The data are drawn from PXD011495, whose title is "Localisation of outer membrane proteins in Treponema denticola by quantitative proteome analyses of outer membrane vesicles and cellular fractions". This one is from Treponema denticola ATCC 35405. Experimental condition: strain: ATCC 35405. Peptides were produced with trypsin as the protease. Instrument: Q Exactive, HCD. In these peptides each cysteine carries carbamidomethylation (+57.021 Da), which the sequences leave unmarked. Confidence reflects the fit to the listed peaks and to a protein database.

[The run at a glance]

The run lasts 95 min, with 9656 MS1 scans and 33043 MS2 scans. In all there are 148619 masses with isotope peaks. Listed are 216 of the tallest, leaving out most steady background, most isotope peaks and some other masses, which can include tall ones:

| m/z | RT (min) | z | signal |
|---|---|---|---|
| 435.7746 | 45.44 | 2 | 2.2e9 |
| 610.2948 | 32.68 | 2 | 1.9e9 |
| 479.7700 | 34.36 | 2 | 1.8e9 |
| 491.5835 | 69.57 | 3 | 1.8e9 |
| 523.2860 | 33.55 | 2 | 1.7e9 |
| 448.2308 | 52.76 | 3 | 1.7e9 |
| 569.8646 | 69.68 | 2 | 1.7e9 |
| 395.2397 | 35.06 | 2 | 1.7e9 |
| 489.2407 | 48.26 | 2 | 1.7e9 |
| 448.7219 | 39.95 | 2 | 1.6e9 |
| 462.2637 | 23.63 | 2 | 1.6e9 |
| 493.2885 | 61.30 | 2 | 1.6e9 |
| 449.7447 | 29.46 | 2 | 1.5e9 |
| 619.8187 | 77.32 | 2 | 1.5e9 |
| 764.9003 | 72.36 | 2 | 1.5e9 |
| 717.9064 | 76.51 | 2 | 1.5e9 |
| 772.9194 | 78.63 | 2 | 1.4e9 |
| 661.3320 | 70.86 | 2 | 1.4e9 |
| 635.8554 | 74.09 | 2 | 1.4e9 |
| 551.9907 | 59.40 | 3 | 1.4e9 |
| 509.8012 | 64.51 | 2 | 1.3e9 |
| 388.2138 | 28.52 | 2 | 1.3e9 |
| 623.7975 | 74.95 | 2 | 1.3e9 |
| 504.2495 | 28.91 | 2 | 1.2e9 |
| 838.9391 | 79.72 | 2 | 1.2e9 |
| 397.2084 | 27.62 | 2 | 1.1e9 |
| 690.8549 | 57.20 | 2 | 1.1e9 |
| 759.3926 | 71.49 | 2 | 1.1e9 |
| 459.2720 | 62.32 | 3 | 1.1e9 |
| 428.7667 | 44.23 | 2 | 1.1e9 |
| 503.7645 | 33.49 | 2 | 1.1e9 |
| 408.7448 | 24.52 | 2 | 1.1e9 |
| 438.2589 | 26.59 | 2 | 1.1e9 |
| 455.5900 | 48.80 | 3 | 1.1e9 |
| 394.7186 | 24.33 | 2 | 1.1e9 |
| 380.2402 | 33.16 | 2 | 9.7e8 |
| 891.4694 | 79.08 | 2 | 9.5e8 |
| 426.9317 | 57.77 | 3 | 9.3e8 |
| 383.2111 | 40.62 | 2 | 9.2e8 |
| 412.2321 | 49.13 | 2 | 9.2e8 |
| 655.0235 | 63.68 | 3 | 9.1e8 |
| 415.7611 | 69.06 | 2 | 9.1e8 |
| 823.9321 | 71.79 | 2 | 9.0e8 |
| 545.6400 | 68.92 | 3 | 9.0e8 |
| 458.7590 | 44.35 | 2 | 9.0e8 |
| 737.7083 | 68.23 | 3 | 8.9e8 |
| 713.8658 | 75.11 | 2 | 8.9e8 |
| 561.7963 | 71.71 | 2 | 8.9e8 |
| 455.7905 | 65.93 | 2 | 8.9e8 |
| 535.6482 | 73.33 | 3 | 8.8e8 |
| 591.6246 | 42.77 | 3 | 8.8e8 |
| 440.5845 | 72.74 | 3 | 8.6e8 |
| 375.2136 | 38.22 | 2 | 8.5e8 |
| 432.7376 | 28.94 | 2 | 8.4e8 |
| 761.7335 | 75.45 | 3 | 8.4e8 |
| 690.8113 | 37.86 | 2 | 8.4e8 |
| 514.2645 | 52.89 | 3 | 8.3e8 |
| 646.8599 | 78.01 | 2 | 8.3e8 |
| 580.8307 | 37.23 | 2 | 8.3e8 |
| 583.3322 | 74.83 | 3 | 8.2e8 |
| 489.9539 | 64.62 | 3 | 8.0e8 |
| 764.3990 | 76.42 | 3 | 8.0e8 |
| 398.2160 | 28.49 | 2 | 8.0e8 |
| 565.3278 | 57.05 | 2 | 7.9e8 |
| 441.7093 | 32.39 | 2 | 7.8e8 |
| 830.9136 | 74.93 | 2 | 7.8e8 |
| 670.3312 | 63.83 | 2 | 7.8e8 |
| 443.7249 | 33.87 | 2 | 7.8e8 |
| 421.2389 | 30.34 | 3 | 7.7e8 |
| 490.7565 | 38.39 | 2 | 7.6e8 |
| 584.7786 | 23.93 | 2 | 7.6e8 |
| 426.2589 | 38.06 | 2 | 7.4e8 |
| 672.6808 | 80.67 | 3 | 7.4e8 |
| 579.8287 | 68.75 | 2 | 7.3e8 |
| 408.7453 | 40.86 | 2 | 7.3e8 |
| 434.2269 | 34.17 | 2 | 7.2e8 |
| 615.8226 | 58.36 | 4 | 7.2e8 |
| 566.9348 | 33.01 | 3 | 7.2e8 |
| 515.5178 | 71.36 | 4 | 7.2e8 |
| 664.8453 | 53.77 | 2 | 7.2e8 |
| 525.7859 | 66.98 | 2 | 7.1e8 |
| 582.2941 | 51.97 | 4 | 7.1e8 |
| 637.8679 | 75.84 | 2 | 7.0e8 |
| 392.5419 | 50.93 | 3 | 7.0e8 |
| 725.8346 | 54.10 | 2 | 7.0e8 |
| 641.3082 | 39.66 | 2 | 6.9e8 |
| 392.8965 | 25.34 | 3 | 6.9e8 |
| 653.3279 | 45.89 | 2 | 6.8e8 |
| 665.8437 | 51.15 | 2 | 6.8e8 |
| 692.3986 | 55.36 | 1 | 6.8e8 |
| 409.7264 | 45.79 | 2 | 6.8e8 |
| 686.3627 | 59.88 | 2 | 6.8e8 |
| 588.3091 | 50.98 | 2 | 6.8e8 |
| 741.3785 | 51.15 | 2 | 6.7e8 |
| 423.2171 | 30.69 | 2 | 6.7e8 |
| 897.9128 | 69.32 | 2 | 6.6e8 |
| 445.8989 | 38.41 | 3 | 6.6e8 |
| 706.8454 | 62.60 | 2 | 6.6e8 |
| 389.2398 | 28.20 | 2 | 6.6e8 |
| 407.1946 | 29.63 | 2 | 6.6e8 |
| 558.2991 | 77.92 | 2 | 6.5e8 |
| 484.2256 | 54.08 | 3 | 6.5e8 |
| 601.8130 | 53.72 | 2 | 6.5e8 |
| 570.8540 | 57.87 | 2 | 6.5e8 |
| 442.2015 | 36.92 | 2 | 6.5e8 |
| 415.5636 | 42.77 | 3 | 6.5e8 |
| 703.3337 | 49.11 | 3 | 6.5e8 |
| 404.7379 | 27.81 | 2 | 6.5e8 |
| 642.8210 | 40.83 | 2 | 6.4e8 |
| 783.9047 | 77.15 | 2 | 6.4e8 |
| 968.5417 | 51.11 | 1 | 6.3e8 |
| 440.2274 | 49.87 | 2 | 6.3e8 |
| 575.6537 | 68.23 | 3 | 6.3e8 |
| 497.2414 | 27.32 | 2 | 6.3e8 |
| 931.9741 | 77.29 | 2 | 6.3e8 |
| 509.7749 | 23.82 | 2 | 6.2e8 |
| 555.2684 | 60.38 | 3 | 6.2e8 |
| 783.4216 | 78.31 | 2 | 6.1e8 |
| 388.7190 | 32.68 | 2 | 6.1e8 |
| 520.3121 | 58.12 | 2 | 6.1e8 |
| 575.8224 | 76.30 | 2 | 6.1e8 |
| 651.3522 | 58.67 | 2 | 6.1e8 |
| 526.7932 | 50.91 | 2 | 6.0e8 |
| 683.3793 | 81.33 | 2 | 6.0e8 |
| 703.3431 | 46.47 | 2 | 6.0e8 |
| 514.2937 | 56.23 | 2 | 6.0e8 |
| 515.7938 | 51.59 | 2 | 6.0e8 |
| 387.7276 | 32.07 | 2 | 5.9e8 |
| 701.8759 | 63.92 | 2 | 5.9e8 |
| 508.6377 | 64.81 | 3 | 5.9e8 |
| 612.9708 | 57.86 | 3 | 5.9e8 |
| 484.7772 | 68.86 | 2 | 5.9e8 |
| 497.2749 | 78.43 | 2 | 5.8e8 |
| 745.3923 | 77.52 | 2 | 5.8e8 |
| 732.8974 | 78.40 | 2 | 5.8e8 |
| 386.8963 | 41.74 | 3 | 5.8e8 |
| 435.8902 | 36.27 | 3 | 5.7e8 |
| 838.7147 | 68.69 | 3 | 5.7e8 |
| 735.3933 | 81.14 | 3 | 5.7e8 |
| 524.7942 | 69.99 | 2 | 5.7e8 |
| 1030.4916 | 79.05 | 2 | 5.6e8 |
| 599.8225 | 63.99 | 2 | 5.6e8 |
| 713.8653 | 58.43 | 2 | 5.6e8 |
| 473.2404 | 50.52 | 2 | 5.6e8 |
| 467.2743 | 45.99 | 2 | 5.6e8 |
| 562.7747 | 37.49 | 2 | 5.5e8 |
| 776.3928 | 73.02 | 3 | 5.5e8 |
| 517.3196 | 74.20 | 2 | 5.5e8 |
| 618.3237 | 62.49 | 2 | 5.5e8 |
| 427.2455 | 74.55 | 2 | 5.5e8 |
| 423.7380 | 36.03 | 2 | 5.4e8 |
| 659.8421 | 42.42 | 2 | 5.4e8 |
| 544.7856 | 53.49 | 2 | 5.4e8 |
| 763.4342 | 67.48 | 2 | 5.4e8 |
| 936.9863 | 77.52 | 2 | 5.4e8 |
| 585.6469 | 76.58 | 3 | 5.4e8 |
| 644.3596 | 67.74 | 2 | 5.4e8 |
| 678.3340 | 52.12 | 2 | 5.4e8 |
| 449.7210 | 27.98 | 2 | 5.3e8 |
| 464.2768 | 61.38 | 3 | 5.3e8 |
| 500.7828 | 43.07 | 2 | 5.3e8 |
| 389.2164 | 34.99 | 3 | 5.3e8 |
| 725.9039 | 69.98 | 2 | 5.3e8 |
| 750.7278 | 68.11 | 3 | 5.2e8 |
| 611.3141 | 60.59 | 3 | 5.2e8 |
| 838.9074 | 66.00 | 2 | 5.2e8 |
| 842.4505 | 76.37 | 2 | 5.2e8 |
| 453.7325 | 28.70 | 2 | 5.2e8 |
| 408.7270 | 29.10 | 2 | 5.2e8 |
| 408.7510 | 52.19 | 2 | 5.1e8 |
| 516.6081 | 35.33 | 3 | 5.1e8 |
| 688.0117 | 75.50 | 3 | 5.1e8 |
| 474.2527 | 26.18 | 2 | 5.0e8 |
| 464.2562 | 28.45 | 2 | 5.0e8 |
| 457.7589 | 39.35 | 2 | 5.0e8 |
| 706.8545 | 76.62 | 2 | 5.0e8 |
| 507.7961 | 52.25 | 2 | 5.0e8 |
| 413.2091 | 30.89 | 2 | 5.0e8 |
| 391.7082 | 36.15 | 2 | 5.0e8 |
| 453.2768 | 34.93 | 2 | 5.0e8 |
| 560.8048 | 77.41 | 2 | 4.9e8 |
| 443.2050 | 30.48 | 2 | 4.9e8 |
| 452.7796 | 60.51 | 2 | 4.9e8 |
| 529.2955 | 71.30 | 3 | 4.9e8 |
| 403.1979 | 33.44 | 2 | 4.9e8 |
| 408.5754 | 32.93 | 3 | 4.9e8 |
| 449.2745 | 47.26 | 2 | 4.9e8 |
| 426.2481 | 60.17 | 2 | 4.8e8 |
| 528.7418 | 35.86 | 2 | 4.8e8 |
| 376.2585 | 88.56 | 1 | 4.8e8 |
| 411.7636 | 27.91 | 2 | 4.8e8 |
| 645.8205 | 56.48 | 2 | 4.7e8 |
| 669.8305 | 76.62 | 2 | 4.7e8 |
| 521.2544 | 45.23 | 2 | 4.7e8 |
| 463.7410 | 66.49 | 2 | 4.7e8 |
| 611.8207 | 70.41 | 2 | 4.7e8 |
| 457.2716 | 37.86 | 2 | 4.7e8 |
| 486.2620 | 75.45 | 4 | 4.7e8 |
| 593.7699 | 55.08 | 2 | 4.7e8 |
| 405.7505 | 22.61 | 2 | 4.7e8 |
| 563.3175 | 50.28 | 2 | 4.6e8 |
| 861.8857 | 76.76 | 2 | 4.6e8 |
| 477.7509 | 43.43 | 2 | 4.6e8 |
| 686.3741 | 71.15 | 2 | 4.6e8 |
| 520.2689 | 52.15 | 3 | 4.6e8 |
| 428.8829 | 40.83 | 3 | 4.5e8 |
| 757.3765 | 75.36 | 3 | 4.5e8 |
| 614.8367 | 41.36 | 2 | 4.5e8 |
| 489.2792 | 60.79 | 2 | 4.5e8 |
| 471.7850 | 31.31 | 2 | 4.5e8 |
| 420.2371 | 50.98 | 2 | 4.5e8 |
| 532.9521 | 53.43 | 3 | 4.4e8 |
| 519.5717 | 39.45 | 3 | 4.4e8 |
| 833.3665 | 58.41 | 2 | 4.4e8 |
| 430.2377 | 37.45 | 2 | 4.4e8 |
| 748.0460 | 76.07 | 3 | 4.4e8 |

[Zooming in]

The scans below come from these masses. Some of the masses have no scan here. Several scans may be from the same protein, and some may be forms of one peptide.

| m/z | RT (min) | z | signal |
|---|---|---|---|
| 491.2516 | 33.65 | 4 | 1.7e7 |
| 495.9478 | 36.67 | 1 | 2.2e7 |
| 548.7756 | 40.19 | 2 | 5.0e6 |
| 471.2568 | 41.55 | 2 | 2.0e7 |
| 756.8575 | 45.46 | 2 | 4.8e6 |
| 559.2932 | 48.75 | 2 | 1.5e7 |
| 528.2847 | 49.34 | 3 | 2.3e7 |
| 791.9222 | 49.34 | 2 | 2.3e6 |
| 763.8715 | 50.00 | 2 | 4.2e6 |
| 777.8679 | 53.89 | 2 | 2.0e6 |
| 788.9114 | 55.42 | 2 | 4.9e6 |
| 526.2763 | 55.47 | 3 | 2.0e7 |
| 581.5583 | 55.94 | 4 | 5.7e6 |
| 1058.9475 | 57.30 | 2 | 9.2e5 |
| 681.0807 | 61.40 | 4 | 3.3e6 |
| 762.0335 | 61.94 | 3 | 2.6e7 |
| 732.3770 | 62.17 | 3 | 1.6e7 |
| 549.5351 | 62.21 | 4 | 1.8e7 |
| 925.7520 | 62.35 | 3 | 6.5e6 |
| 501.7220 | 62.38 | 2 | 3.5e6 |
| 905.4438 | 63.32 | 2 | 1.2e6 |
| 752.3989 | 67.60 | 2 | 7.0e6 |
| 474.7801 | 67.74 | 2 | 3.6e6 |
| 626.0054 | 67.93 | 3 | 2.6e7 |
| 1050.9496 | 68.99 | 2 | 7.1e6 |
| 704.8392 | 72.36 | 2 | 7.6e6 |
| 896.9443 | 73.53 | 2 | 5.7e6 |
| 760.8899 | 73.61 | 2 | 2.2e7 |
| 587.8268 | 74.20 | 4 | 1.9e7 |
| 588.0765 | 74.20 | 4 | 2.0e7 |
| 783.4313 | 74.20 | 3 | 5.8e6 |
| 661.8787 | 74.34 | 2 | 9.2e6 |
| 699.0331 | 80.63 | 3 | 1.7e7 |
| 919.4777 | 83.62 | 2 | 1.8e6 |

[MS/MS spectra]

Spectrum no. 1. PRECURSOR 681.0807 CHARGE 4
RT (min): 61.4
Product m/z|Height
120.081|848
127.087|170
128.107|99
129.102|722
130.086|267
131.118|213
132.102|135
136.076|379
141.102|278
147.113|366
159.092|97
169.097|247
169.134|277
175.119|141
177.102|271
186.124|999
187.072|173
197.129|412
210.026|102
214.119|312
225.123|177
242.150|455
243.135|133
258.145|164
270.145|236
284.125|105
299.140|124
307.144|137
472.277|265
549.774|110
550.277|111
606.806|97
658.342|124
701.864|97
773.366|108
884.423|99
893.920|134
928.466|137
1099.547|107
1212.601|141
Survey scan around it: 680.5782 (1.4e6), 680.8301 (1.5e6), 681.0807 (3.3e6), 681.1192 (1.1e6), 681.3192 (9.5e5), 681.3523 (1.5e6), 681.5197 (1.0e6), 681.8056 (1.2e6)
Assigned peaks: no ion series assigned
ID: not identified

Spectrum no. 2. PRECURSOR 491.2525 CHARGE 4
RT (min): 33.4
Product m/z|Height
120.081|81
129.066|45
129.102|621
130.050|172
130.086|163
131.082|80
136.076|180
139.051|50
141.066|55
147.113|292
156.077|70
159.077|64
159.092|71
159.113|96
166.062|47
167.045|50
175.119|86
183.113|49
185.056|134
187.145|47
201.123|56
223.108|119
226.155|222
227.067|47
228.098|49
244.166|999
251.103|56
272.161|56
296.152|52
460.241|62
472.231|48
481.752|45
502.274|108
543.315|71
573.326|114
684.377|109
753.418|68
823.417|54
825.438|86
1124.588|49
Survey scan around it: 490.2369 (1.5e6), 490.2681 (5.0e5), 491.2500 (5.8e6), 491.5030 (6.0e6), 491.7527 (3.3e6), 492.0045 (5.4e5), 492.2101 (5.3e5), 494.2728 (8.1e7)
Assigned peaks: no ion series assigned
ID: no peptide assigned

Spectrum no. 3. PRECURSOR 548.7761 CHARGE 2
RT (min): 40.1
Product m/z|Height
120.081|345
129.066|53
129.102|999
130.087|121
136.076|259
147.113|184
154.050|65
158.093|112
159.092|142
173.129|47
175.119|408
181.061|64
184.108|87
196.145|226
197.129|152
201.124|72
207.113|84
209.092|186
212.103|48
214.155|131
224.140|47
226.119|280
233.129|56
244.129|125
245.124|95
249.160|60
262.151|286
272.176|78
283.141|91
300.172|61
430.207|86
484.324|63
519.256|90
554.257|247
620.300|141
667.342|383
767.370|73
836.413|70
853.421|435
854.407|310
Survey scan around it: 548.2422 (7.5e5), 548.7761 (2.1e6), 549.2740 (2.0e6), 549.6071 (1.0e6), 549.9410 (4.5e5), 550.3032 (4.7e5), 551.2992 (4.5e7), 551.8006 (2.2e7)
Assigned peaks:
136.076: immonium Y
158.093: y1-NH3
159.092: immonium W
175.119: y1
226.119: b2-H2O
244.129: b2
245.124: y2-NH3
262.151: y2
272.176: internal WL-CO
300.172: internal WL
430.207: b3
554.257: y4
667.342: y5
853.421: y6
ID: DKWLYESR, probability 99%
Protein: Rpn family recombination-promoting nuclease/putative transposase (TDE_0669, Q73PX6)

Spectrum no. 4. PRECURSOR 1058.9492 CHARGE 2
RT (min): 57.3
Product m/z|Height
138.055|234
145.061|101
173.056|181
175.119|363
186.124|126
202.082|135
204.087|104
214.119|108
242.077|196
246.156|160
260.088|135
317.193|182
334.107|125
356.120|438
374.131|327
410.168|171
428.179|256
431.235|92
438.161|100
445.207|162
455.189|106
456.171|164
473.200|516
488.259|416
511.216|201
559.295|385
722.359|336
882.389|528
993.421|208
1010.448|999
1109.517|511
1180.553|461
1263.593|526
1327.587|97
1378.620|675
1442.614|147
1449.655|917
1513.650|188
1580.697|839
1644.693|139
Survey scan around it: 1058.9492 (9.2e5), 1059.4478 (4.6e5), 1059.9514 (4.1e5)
Assigned peaks:
145.061: a2
173.056: b2
175.119: y1
186.124: internal NV-CO
202.082: internal SN
214.119: internal NV
242.077: b3-H2O
246.156: y2
260.088: b3
317.193: y3
334.107: internal ADM[+15.9949]
356.120: b4-H2O
374.131: b4
431.235: y4
445.207: a5
455.189: b5-H2O
456.171: b5-NH3
473.200: b5
488.259: y5
559.295: y6
722.359: y7
882.389: y8
993.421: y9-NH3
1010.448: y9
1109.517: y10
1180.553: y11
1263.593: y12-CH4SO
1327.587: y12
1378.620: y13-CH4SO
1442.614: y13
1449.655: y14-CH4SO
1513.650: y14
1580.697: y15-CH4SO
1644.693: y15
ID: DGSNVMADM[+15.9949]AVQCYAGNAAR, probability 99%
Protein: Urocanate hydratase (hutU, Q73JG9)

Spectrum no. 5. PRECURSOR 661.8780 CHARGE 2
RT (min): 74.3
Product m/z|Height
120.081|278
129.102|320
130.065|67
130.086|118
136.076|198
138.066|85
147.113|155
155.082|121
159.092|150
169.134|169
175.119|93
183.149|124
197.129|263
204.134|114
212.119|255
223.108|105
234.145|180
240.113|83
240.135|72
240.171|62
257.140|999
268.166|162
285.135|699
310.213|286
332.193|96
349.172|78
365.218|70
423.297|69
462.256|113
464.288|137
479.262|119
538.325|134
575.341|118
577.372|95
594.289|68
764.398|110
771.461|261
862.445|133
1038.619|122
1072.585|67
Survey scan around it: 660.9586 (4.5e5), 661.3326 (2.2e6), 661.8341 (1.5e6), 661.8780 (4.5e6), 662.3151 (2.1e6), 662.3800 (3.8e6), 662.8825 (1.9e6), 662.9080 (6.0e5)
Assigned peaks:
120.081: immonium F
129.102: y1-H2O
130.086: y1-NH3
147.113: y1
155.082: internal PG
169.134: internal PV-CO
197.129: internal PV
234.145: y2
257.140: a2
268.166: internal PGI
285.135: b2
310.213: internal IPV
349.172: y3
365.218: internal PGIP
423.297: internal IPVI
462.256: y4
464.288: internal PGIPV
538.325: internal PVILD
575.341: y5
577.372: internal PGIPVI
771.461: y7
1038.619: y10
ID: HFPGIPVILDSK, probability 99%
Protein: Orotidine-5'-phosphate decarboxylase (pyrF, Q73KV7)
Another precursor seems to contribute: ASVNWGIDFGAGK (2+), giving y2 204.134, y4 332.193, y5 479.262, y6 594.289, y8 764.398

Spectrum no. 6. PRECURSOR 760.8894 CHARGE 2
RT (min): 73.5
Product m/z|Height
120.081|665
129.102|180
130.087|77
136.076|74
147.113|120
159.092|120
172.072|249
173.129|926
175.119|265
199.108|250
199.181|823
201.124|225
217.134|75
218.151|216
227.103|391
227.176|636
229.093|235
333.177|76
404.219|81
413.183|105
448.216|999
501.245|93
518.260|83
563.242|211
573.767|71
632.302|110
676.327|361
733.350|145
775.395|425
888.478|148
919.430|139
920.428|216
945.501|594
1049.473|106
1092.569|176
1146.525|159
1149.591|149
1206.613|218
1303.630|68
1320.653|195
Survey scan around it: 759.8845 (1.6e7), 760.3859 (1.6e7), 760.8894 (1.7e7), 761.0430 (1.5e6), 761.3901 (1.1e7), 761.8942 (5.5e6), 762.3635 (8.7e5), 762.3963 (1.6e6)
Assigned peaks:
120.081: immonium F
172.072: internal NG
173.129: a2
175.119: y1
201.124: b2
229.093: internal NGG
448.216: y4
563.242: y5
676.327: y6
775.395: y7
888.478: y8
945.501: y9
1092.569: y10
1149.591: y11
1206.613: y12
1303.630: y13-NH3
1320.653: y13
ID: SINGGFGLVLDGSER, probability 99%
Protein: Urocanate hydratase (hutU, Q73JG9)

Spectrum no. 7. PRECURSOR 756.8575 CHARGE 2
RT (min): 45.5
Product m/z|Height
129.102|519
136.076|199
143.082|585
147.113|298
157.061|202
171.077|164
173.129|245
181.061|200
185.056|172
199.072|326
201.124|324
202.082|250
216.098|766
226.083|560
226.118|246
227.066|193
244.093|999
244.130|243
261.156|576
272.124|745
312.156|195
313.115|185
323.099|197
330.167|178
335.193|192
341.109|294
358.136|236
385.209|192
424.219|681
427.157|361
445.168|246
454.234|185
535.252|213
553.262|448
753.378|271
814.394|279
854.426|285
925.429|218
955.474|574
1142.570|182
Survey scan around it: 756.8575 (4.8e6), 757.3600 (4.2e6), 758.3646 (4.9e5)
Assigned peaks:
129.102: y1-H2O
136.076: immonium Y
147.113: y1
173.129: internal SI-CO
201.124: internal SI
202.082: internal NS
216.098: a2
226.083: b2-H2O
227.066: b2-NH3
244.093: b2
244.130: y2-NH3
261.156: y2
312.156: internal SIE-H2O
330.167: internal SIE
341.109: b3-NH3
358.136: b3
424.219: y3
427.157: b4-H2O
445.168: b4
535.252: y4-H2O
553.262: y4
753.378: y6
854.426: y7
955.474: y8
ID: NENSITTSIEYNK, probability 90%
Protein: Urocanate hydratase (hutU, Q73JG9)

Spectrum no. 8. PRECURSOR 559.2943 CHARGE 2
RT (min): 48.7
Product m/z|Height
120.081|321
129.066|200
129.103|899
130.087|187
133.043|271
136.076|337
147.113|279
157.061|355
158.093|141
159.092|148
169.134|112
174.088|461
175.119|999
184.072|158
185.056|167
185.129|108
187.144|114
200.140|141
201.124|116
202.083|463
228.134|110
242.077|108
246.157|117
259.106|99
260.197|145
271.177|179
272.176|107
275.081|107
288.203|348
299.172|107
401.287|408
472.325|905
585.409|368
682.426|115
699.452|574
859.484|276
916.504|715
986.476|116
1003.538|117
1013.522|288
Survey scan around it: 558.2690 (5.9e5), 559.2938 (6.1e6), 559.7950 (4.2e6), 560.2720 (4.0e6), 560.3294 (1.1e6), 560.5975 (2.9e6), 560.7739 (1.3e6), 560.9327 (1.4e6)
Assigned peaks:
133.043: immonium C(cam)
158.093: y1-NH3
174.088: a2
175.119: y1
184.072: b2-H2O
185.056: b2-NH3
185.129: internal LA
200.140: internal NL-CO
202.083: b2
228.134: internal NL
242.077: b3-NH3
259.106: b3
271.177: y2-NH3
275.081: internal CN
288.203: y2
299.172: internal NLA
401.287: y3
472.325: y4
585.409: y5
682.426: y6-NH3
699.452: y6
859.484: y7
916.504: y8
1003.538: y9
ID: NSGCNLALIR, probability 99%
Protein: Orotidine-5'-phosphate decarboxylase (pyrF, Q73KV7)

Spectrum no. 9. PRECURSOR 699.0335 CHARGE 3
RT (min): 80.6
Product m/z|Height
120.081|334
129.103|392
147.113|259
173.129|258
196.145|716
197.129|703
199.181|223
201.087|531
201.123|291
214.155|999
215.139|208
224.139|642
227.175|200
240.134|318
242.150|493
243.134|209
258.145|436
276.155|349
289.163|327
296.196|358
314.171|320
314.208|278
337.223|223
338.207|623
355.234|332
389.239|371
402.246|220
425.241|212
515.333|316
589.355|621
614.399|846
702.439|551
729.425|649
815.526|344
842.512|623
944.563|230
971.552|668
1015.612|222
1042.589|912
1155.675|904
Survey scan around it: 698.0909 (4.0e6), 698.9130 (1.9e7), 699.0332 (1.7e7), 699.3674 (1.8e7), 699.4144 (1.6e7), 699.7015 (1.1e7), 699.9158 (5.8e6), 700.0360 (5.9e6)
Assigned peaks:
120.081: immonium F
129.103: y1-H2O
147.113: y1
240.134: b2-H2O
258.145: b2
276.155: y2
296.196: internal ILS-H2O
314.171: internal LAE
314.208: internal ILS
389.239: y3
589.355: y5
702.439: y6
815.526: y7
944.563: y8
1015.612: y9
ID: EKDFSGSESLAEILSLIEK, probability 99%
Protein: Orotidine-5'-phosphate decarboxylase (pyrF, Q73KV7)

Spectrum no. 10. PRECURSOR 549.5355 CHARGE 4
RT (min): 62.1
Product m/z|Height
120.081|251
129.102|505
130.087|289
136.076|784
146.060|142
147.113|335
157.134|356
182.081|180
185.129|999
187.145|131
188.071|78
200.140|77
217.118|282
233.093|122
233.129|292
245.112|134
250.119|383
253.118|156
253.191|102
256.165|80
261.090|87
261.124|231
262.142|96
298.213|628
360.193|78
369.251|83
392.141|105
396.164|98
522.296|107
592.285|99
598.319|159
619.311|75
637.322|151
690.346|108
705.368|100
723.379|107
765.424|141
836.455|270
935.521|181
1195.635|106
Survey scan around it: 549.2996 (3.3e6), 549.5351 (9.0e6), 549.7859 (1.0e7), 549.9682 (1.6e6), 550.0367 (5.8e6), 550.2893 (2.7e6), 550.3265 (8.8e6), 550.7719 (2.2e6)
Assigned peaks:
120.081: immonium F
129.102: y1-H2O
130.087: y1-NH3
136.076: immonium Y
147.113: y1
250.119: a2
261.090: b2-NH3
360.193: internal PYV
396.164: internal SNGH
522.296: y4
598.319: y10²⁺
619.311: y5-H2O
637.322: y5
765.424: y6
836.455: y7
935.521: y8
1195.635: y10
ID: NYSNGHITIPYVAKDEFVK, probability 90%
Protein: Urocanate hydratase (hutU, Q73JG9)

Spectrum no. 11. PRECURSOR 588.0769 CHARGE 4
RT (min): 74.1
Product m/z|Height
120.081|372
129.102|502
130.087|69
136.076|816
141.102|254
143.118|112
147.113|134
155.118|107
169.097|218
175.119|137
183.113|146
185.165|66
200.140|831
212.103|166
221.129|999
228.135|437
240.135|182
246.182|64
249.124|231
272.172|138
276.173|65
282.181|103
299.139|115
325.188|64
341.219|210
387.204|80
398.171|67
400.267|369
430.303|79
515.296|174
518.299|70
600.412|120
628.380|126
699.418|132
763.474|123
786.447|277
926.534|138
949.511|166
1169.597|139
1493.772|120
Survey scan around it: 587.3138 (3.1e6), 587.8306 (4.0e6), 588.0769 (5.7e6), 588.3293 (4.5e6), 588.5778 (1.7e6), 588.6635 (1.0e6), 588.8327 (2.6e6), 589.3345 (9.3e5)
Assigned peaks:
120.081: immonium F
136.076: immonium Y
141.102: internal PA-CO
169.097: internal PA
175.119: y1
200.140: a2
212.103: internal PN
228.135: b2
240.135: internal PAA
272.172: y2
276.173: internal FK
282.181: internal IPA
325.188: internal PNI
341.219: b3
387.204: internal PAAF
400.267: y3
515.296: y4
628.380: y5
699.418: y6
786.447: y7
949.511: y8
1169.597: y10
1493.772: y13
ID: NLIPAAFKPNIGYYSALDKPR selected as M+1, probability 99%
Protein: Orotidine-5'-phosphate decarboxylase (pyrF, Q73KV7)

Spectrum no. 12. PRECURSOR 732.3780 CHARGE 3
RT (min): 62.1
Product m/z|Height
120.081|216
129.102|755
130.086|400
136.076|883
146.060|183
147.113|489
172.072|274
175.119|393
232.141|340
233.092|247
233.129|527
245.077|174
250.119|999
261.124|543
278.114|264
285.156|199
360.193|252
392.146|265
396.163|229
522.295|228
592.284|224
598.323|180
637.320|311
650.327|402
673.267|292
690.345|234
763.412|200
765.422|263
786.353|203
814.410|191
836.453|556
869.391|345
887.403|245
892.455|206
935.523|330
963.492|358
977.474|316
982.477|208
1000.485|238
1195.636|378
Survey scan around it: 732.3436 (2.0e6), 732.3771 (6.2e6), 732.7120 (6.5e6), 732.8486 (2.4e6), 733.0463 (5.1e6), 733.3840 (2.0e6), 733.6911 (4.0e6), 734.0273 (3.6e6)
Same neutral mass as scan 10, at another charge and at about the same time. Recurring here: scan 10's y1, y4, y5, y6, y7, y8, y10 and y10²⁺.
Assigned peaks:
120.081: immonium F
129.102: y1-H2O
130.086: y1-NH3
136.076: immonium Y
147.113: y1
172.072: internal NG
233.129: internal PY-CO
245.077: internal DE
250.119: a2
261.124: internal PY
278.114: b2
360.193: internal PYV
392.146: internal DEF
396.163: internal SNGH
522.295: y4
598.323: y10²⁺
637.320: y5
673.267: b6
765.422: y6
786.353: b7
836.453: y7
869.391: b8-H2O
887.403: b8
935.523: y8
982.477: b9-H2O
1000.485: b9
1195.636: y10
ID: NYSNGHITIPYVAKDEFVK, probability 99%
Protein: Urocanate hydratase (hutU, Q73JG9)

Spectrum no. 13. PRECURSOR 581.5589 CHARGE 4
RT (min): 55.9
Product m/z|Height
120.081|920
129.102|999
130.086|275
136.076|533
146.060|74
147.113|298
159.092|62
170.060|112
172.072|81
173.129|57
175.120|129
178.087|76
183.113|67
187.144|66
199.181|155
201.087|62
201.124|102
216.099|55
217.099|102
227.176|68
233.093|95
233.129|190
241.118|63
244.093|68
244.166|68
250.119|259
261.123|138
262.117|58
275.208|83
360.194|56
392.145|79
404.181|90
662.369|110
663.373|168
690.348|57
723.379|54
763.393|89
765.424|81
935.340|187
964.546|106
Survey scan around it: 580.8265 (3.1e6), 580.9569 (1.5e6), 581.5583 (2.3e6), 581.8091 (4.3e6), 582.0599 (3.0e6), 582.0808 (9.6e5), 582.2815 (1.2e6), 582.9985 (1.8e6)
Against scan 10, the neutral mass is about 128.09 Da heavier. The peaks in common include that scan's y1. Shifted by that mass, divided by the ion's charge: that scan's y7 to 964.546 (y8 here), y10²⁺ to 662.369 (y11²⁺ here).
Assigned peaks:
120.081: immonium F
129.102: y1-H2O
130.086: y1-NH3
136.076: immonium Y
147.113: y1
172.072: internal NG
233.129: internal PY-CO
250.119: a2
261.123: internal PY
275.208: y2
360.194: internal PYV
392.145: internal DEF
662.369: y11²⁺
964.546: y8
ID: NYSNGHITIPYVAKDEFVKK, probability 90%
Protein: Urocanate hydratase (hutU, Q73JG9)

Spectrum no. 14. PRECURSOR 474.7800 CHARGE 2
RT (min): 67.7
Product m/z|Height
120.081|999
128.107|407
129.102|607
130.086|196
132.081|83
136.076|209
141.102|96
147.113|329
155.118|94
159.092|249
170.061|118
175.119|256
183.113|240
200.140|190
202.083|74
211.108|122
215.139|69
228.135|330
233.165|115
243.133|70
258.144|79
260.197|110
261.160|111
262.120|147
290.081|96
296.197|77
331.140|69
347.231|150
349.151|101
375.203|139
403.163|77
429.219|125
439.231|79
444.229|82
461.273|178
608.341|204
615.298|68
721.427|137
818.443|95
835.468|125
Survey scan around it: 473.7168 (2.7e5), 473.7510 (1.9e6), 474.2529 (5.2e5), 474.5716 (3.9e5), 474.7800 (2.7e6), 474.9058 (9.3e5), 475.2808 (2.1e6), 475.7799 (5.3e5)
Assigned peaks:
120.081: immonium F
129.102: y1-H2O
130.086: y1-NH3
147.113: y1
200.140: a2
202.083: internal NS
211.108: b2-NH3
228.135: b2
233.165: internal LF-CO
260.197: y2
261.160: internal LF
262.120: internal FN
331.140: internal FNS-H2O
347.231: y3
349.151: internal FNS
375.203: internal NLF
461.273: y4
608.341: y5
721.427: y6
818.443: y7-NH3
835.468: y7
ID: INLFNSLK, probability 99%
Protein: tRNA(Ile)-lysidine/2-thiocytidine synthase N-terminal domain-containing protein (TDE_0454, Q73QI9)

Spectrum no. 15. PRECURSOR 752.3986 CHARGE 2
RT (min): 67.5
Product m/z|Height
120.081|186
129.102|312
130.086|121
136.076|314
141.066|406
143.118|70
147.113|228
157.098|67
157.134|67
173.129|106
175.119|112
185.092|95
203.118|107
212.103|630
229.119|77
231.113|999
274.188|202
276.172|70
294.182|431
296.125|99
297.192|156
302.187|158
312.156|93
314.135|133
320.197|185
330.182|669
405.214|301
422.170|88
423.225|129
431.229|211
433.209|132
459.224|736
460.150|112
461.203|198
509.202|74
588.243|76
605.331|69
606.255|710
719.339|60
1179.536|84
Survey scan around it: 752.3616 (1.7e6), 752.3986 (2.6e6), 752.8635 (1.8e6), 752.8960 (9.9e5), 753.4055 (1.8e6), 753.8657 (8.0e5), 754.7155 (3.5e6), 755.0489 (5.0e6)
Assigned peaks: no ion series assigned
ID: unassigned

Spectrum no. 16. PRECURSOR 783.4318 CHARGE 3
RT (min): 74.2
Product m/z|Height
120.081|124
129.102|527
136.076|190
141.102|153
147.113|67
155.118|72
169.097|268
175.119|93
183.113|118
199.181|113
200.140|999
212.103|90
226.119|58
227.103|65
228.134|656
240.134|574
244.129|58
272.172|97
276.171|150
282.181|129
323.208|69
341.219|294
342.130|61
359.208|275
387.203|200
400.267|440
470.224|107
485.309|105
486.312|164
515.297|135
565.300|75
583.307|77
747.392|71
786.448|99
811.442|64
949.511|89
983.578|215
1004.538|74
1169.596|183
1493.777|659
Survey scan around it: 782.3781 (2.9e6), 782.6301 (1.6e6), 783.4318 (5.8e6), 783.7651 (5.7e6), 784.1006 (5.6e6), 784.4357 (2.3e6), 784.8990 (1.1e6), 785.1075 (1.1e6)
Assigned peaks:
120.081: immonium F
136.076: immonium Y
141.102: internal PA-CO
169.097: internal PA
175.119: y1
200.140: a2
212.103: internal PN
228.134: b2
240.134: internal PAA
244.129: internal DK
272.172: y2
276.171: internal FK
282.181: internal IPA
323.208: b3-H2O
341.219: b3
387.203: internal PAAF
400.267: y3
515.297: y4
747.392: y13²⁺
786.448: y7
811.442: y14²⁺
949.511: y8
1004.538: y18²⁺
1169.596: y10
1493.777: y13
ID: NLIPAAFKPNIGYYSALDKPR, probability 99%
Protein: Orotidine-5'-phosphate decarboxylase (pyrF, Q73KV7)

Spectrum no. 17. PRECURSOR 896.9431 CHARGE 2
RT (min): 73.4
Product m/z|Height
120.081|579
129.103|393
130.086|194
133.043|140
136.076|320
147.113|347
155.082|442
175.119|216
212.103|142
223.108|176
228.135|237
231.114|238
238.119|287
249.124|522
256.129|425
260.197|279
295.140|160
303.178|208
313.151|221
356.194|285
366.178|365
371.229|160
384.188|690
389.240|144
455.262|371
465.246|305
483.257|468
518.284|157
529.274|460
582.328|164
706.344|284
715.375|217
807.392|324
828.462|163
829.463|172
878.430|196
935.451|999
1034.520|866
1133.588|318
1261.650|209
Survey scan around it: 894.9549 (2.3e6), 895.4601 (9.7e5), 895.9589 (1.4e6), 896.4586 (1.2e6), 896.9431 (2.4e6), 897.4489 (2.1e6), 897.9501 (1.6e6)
Assigned peaks:
120.081: immonium F
129.103: y1-H2O
130.086: y1-NH3
147.113: y1
155.082: internal PG
228.135: internal GAV
238.119: internal PGT-H2O
249.124: a2
256.129: internal PGT
260.197: y2
313.151: internal PGTG
371.229: y3-H2O
384.188: internal PGTGA
389.240: y3
483.257: internal PGTGAV
518.284: y4
706.344: y6
807.392: y7
878.430: y8
935.451: y9
1034.520: y10
1133.588: y11
1261.650: y13
ID: EFPGTGAVVGATGMEELK, probability 99%
Protein: Orotidine-5'-phosphate decarboxylase (pyrF, Q73KV7)

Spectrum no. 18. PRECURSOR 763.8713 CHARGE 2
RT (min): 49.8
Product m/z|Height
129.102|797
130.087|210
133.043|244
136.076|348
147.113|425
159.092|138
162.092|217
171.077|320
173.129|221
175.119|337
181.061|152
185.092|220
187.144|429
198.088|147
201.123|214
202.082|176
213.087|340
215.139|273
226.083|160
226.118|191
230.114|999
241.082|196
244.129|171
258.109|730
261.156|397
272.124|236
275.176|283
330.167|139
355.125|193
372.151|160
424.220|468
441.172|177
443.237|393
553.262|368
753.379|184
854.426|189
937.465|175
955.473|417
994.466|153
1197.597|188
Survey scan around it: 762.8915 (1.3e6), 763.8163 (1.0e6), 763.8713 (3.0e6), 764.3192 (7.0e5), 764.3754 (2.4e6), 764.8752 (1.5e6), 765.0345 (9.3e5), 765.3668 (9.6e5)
Relative to scan 7, this peptide measures about 14.03 Da heavier. Shared peaks include that scan's y1, y2, y3, y4, y6, y7 and y8.
Assigned peaks:
129.102: y1-H2O
130.087: y1-NH3
136.076: immonium Y
147.113: y1
173.129: internal SI-CO
187.144: internal IT-CO
201.123: internal SI
202.082: internal NS
215.139: internal IT
230.114: a2
241.082: b2-NH3
244.129: y2-NH3
258.109: b2
261.156: y2
330.167: internal SIE
355.125: b3-NH3
372.151: b3
424.220: y3
441.172: b4-H2O
553.262: y4
753.379: y6
854.426: y7
937.465: y8-H2O
955.473: y8
ID: NE[+14.0157]NSITTSIEYNK, probability 90%
Protein: Urocanate hydratase (hutU, Q73JG9)

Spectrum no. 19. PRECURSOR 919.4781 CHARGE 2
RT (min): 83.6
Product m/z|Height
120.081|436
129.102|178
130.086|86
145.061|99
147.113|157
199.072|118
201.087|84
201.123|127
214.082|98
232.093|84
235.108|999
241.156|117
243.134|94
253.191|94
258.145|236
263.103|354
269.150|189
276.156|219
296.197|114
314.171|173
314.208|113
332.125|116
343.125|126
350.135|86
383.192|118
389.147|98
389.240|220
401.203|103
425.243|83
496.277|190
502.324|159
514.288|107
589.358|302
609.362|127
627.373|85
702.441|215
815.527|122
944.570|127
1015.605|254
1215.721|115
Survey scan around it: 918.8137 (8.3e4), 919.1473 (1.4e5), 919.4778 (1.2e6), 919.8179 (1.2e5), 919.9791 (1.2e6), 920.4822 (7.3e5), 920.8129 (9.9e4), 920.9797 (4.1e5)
Compared with scan 9, the neutral mass is about 257.14 Da lighter. Shared peaks include scan 9's y1, y2, y3, y5, y6, y7, y8 and y9.
Assigned peaks:
120.081: immonium F
129.102: y1-H2O
130.086: y1-NH3
145.061: internal SG
147.113: y1
201.087: internal AE
201.123: internal SL
214.082: internal SGS-H2O
232.093: internal SGS
235.108: a2
243.134: internal EI
258.145: y2-H2O
263.103: b2
276.156: y2
296.197: internal ILS-H2O
314.171: internal LAE
314.208: internal ILS
332.125: b3-H2O
350.135: b3
389.147: b4-H2O
389.240: y3
401.203: internal ESLA
502.324: y4
589.358: y5
702.441: y6
815.527: y7
944.570: y8
1015.605: y9
1215.721: y11
ID: DFSGSESLAEILSLIEK, probability 99%
Protein: Orotidine-5'-phosphate decarboxylase (pyrF, Q73KV7)

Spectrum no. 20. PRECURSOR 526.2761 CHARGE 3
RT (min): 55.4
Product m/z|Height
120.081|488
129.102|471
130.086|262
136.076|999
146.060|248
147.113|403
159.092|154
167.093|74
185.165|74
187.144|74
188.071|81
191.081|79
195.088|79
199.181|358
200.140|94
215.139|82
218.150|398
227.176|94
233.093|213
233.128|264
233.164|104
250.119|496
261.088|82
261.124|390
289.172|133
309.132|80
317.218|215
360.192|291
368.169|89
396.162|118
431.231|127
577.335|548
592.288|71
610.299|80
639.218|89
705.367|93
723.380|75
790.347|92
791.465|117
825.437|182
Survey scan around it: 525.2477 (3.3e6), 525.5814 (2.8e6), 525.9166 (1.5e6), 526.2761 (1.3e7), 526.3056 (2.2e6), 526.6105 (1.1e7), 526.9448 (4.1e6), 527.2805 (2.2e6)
Against scan 12, the neutral mass is about 618.31 Da lighter. The peaks in common include that scan's y1. Moved by the same mass, divided by the ion's charge: scan 12's y7 to 218.150 (y2 here), y8 to 317.218 (y3 here), y10 to 577.335 (y5 here), y10²⁺ to 289.172 (y5²⁺ here).
Assigned peaks:
129.102: y1-H2O
130.086: y1-NH3
136.076: immonium Y
147.113: y1
167.093: internal GH-CO
187.144: internal IT-CO
195.088: internal GH
200.140: y2-H2O
215.139: internal IT
218.150: y2
233.128: internal PY-CO
250.119: a2
261.088: b2-NH3
261.124: internal PY
289.172: y5²⁺
309.132: internal NGH
317.218: y3
360.192: internal PYV
396.162: internal SNGH
431.231: internal PYVA
577.335: y5
723.380: y13-NH3²⁺
791.465: y7
ID: NYSNGHITIPYVAK, probability 90%
Protein: Urocanate hydratase (hutU, Q73JG9)

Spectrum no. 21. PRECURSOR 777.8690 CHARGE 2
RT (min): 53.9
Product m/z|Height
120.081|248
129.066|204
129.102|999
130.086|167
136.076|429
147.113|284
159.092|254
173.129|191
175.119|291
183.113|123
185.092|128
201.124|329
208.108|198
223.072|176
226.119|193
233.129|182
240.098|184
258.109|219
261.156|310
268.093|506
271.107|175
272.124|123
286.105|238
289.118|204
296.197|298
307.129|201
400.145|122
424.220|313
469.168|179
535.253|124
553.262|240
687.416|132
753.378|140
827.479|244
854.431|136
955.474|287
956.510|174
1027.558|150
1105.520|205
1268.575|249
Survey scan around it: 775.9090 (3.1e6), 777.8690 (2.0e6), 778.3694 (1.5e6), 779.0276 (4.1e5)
Against scan 7, the neutral mass is about 42.02 Da heavier. Shared peaks include scan 7's y1, y2, y3, y4, y6, y7 and y8.
Assigned peaks:
129.066: a1
129.102: y1-H2O
130.086: y1-NH3
136.076: immonium Y
147.113: y1
173.129: internal SI-CO
183.113: internal SI-H2O
201.124: internal SI
258.109: a2
261.156: y2
268.093: b2-H2O
286.105: b2
400.145: b3
424.220: y3
469.168: b4-H2O
535.253: y4-H2O
553.262: y4
753.378: y6
854.431: y7
955.474: y8
ID: [+42.0106]-NENSITTSIEYNK, probability 90%
Protein: Urocanate hydratase (hutU, Q73JG9)

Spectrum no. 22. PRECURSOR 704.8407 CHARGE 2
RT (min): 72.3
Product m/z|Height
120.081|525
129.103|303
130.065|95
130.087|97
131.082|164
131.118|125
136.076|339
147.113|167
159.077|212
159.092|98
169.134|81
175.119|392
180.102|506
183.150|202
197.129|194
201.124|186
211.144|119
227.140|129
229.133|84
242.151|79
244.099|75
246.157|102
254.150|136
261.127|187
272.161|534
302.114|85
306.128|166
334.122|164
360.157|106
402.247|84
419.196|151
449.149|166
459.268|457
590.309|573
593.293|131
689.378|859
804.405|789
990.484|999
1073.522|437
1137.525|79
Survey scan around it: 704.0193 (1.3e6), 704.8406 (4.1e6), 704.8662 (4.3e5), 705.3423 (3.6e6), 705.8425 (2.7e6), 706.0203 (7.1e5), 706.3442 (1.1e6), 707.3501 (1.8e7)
Assigned peaks:
131.082: a2
159.077: b2
159.092: immonium W
175.119: y1
229.133: y2-NH3
246.157: y2
254.150: b3-H2O
261.127: internal IM[+15.9949]
272.161: b3
302.114: internal WD
306.128: internal M[+15.9949]W-CO
334.122: internal M[+15.9949]W
402.247: y4
419.196: b4
449.149: internal M[+15.9949]WD
459.268: y5
590.309: y6
689.378: y7
804.405: y8
990.484: y9
1073.522: y10-CH4SO
1137.525: y10
ID: SAIM[+15.9949]WDVMGGVAR, probability 99%
Protein: Urocanate hydratase (hutU, Q73JG9)

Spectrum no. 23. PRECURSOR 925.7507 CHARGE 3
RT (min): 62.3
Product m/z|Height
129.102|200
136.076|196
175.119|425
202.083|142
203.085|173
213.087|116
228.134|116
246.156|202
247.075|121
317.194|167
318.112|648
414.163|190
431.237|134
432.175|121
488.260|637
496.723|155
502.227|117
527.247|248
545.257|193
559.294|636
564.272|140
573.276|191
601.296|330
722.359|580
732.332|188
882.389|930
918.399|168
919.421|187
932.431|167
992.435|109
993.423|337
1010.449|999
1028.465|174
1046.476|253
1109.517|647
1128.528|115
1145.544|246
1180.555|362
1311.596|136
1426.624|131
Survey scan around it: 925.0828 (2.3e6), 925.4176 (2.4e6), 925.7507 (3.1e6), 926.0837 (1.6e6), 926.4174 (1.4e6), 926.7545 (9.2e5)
Assigned peaks:
136.076: immonium Y
175.119: y1
202.083: internal SN
203.085: internal MA
213.087: b2-H2O
228.134: internal NI
246.156: y2
247.075: internal DM
317.194: y3
318.112: internal MAD
414.163: b4-H2O
431.237: y4
432.175: b4
488.260: y5
527.247: b5-H2O
545.257: b5
559.294: y6
564.272: b11-H2O²⁺
573.276: b11²⁺
722.359: y7
882.389: y8
932.431: b9
1010.449: y9
1028.465: b10-H2O
1046.476: b10
1109.517: y10
1128.528: b11-NH3
1145.544: b11
1180.555: y11
1311.596: y12
1426.624: y13
ID: ETSNIKDGSNVMADMAVQCYAGNAAR selected as M+2, probability 98%
Protein: Urocanate hydratase (hutU, Q73JG9)

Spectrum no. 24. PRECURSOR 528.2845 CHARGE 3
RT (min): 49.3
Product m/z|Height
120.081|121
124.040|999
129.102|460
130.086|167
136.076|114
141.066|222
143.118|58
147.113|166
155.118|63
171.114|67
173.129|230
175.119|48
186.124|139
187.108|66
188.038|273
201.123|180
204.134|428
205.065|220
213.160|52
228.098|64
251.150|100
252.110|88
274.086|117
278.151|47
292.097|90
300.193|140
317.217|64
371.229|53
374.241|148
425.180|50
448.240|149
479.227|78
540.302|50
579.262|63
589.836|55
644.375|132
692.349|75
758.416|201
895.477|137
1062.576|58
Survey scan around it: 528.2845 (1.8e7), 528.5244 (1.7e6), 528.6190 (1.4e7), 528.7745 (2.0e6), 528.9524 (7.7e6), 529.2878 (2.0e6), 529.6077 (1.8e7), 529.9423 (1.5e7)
Assigned peaks:
129.102: y1-H2O
130.086: y1-NH3
141.066: b2-CH4SO
147.113: y1
186.124: y2-H2O
187.108: y2-NH3
204.134: y2
205.065: b2
228.098: b3-CH4SO
274.086: b3-H2O
292.097: b3
300.193: y3-NH3
317.217: y3
371.229: internal SLVA
374.241: y4
448.240: y10²⁺
540.302: y12²⁺
589.836: y13²⁺
644.375: y8
758.416: y9
895.477: y10
1062.576: y12-NH3
ID: GM[+15.9949]SLVALHNGGGVGIGK, probability 99%
Protein: Urocanate hydratase (hutU, Q73JG9)

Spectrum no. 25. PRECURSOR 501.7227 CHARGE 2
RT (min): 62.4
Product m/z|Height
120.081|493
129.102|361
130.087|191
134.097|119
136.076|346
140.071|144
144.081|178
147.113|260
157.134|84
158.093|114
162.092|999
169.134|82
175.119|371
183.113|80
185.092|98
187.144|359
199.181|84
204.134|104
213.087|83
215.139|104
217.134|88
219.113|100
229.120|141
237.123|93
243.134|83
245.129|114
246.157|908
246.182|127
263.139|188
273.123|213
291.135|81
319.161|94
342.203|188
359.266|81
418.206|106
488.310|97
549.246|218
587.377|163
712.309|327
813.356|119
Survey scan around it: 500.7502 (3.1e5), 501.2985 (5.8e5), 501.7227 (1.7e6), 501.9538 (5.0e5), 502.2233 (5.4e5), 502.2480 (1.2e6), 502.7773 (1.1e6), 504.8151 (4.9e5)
Assigned peaks: no ion series assigned
ID: no reliable match

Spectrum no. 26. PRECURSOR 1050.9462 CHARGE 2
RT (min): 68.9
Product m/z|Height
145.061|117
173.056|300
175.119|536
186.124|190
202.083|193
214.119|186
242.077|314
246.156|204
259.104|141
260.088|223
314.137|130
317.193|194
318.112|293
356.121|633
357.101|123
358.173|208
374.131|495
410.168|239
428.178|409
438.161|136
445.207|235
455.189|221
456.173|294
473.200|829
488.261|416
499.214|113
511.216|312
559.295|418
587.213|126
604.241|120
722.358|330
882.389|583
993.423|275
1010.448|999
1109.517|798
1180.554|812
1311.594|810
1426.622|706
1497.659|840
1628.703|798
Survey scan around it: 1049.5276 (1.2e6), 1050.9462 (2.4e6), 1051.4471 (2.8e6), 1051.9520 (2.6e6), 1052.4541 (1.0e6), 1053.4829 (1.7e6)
Compared with scan 4, this peptide measures about 16.01 Da lighter. Shared peaks include scan 4's y3, y5, y6, y7, y8, y9, y10 and y11. Moved by the same mass: scan 4's y12 to 1311.594, y13 to 1426.622, y14 to 1497.659, y15 to 1628.703.
Assigned peaks:
145.061: a2
173.056: b2
175.119: y1
186.124: internal NV-CO
202.083: internal SN
214.119: internal NV
242.077: b3-H2O
246.156: y2
259.104: internal GSN
260.088: b3
317.193: y3
318.112: internal MAD
356.121: b4-H2O
357.101: b4-NH3
358.173: internal GSNV
374.131: b4
445.207: a5
455.189: b5-H2O
456.173: b5-NH3
473.200: b5
488.261: y5
559.295: y6
587.213: b6-NH3
604.241: b6
722.358: y7
882.389: y8
1010.448: y9
1109.517: y10
1180.554: y11
1311.594: y12
1426.622: y13
1497.659: y14
1628.703: y15
ID: DGSNVMADMAVQCYAGNAAR, probability 99%
Protein: Urocanate hydratase (hutU, Q73JG9)

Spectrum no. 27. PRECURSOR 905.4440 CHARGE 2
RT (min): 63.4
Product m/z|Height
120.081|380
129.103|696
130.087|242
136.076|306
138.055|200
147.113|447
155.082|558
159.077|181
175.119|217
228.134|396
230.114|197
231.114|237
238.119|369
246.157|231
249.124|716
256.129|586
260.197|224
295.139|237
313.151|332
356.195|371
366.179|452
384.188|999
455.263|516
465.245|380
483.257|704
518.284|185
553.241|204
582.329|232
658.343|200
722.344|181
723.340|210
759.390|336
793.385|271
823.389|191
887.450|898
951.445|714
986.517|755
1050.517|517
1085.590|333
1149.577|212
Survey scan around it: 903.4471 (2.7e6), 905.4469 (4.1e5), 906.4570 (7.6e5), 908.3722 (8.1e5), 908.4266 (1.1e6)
Assigned peaks:
120.081: immonium F
129.103: y1-H2O
130.087: y1-NH3
147.113: y1
228.134: internal GAV
230.114: internal TGA
238.119: internal PGT-H2O
249.124: a2
256.129: internal PGT
260.197: y2
313.151: internal PGTG
384.188: internal PGTGA
483.257: internal PGTGAV
518.284: y4
658.343: y6-CH4SO
722.344: y6
759.390: y7-CH4SO
823.389: y7
887.450: y9-CH4SO
951.445: y9
986.517: y10-CH4SO
1050.517: y10
1085.590: y11-CH4SO
1149.577: y11
ID: EFPGTGAVVGATGM[+15.9949]EELK selected as M+1, probability 90%
Protein: Orotidine-5'-phosphate decarboxylase (pyrF, Q73KV7)

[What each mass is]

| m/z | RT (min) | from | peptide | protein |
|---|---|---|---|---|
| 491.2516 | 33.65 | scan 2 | unknown | - |
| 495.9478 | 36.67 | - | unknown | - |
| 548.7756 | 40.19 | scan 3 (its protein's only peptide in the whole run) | DKWLYESR | Rpn family recombination-promoting nuclease/putative transposase (Q73PX6) (rests on one peptide) |
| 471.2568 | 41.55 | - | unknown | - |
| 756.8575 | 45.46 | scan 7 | NENSITTSIEYNK | hutU |
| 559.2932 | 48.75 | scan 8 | NSGCNLALIR | pyrF |
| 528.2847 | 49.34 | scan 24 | GM[+15.9949]SLVALHNGGGVGIGK | hutU |
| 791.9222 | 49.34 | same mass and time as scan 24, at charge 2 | GM[+15.9949]SLVALHNGGGVGIGK | hutU |
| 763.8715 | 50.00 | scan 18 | NE[+14.0157]NSITTSIEYNK | hutU |
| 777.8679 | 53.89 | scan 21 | [+42.0106]-NENSITTSIEYNK | hutU |
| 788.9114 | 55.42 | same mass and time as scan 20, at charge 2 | NYSNGHITIPYVAK | hutU |
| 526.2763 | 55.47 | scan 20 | NYSNGHITIPYVAK | hutU |
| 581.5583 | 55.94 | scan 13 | NYSNGHITIPYVAKDEFVKK | hutU |
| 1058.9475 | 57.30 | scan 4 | DGSNVMADM[+15.9949]AVQCYAGNAAR | hutU |
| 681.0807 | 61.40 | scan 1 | unknown | - |
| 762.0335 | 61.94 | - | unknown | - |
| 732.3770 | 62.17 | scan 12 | NYSNGHITIPYVAKDEFVK | hutU |
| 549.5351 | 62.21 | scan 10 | NYSNGHITIPYVAKDEFVK | hutU |
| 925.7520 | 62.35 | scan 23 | ETSNIKDGSNVMADMAVQCYAGNAAR selected as M+2 | hutU |
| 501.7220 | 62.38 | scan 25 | unknown | - |
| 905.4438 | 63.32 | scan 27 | EFPGTGAVVGATGM[+15.9949]EELK selected as M+1 | pyrF |
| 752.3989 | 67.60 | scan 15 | unknown | - |
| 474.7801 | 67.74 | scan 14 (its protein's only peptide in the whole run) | INLFNSLK | tRNA(Ile)-lysidine/2-thiocytidine synthase N-terminal domain-containing protein (Q73QI9) (rests on one peptide) |
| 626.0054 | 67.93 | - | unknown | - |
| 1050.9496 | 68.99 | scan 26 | DGSNVMADMAVQCYAGNAAR | hutU |
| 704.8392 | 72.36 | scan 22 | SAIM[+15.9949]WDVMGGVAR | hutU |
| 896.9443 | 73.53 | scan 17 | EFPGTGAVVGATGMEELK | pyrF |
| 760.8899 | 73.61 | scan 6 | SINGGFGLVLDGSER | hutU |
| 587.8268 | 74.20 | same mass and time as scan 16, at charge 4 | NLIPAAFKPNIGYYSALDKPR | pyrF |
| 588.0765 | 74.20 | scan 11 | NLIPAAFKPNIGYYSALDKPR selected as M+1 | pyrF |
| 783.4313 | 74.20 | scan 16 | NLIPAAFKPNIGYYSALDKPR | pyrF |
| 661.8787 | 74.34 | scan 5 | HFPGIPVILDSK | pyrF |
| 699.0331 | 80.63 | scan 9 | EKDFSGSESLAEILSLIEK | pyrF |
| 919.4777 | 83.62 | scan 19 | DFSGSESLAEILSLIEK | pyrF |

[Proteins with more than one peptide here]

- Scans 4, 6, 7, 10, 12, 13, 18, 20, 21, 22, 23, 24 and 26: 9 peptides of Urocanate hydratase (hutU, Q73JG9). These scans cover residues 552-609, 616-628 and 634-666 of its 674 residues.
- Scans 5, 8, 9, 11, 16, 17, 19 and 27: 6 peptides of Orotidine-5'-phosphate decarboxylase (pyrF, Q73KV7). These scans cover residues 55-106, 197-214 and 249-258 of its 300 residues.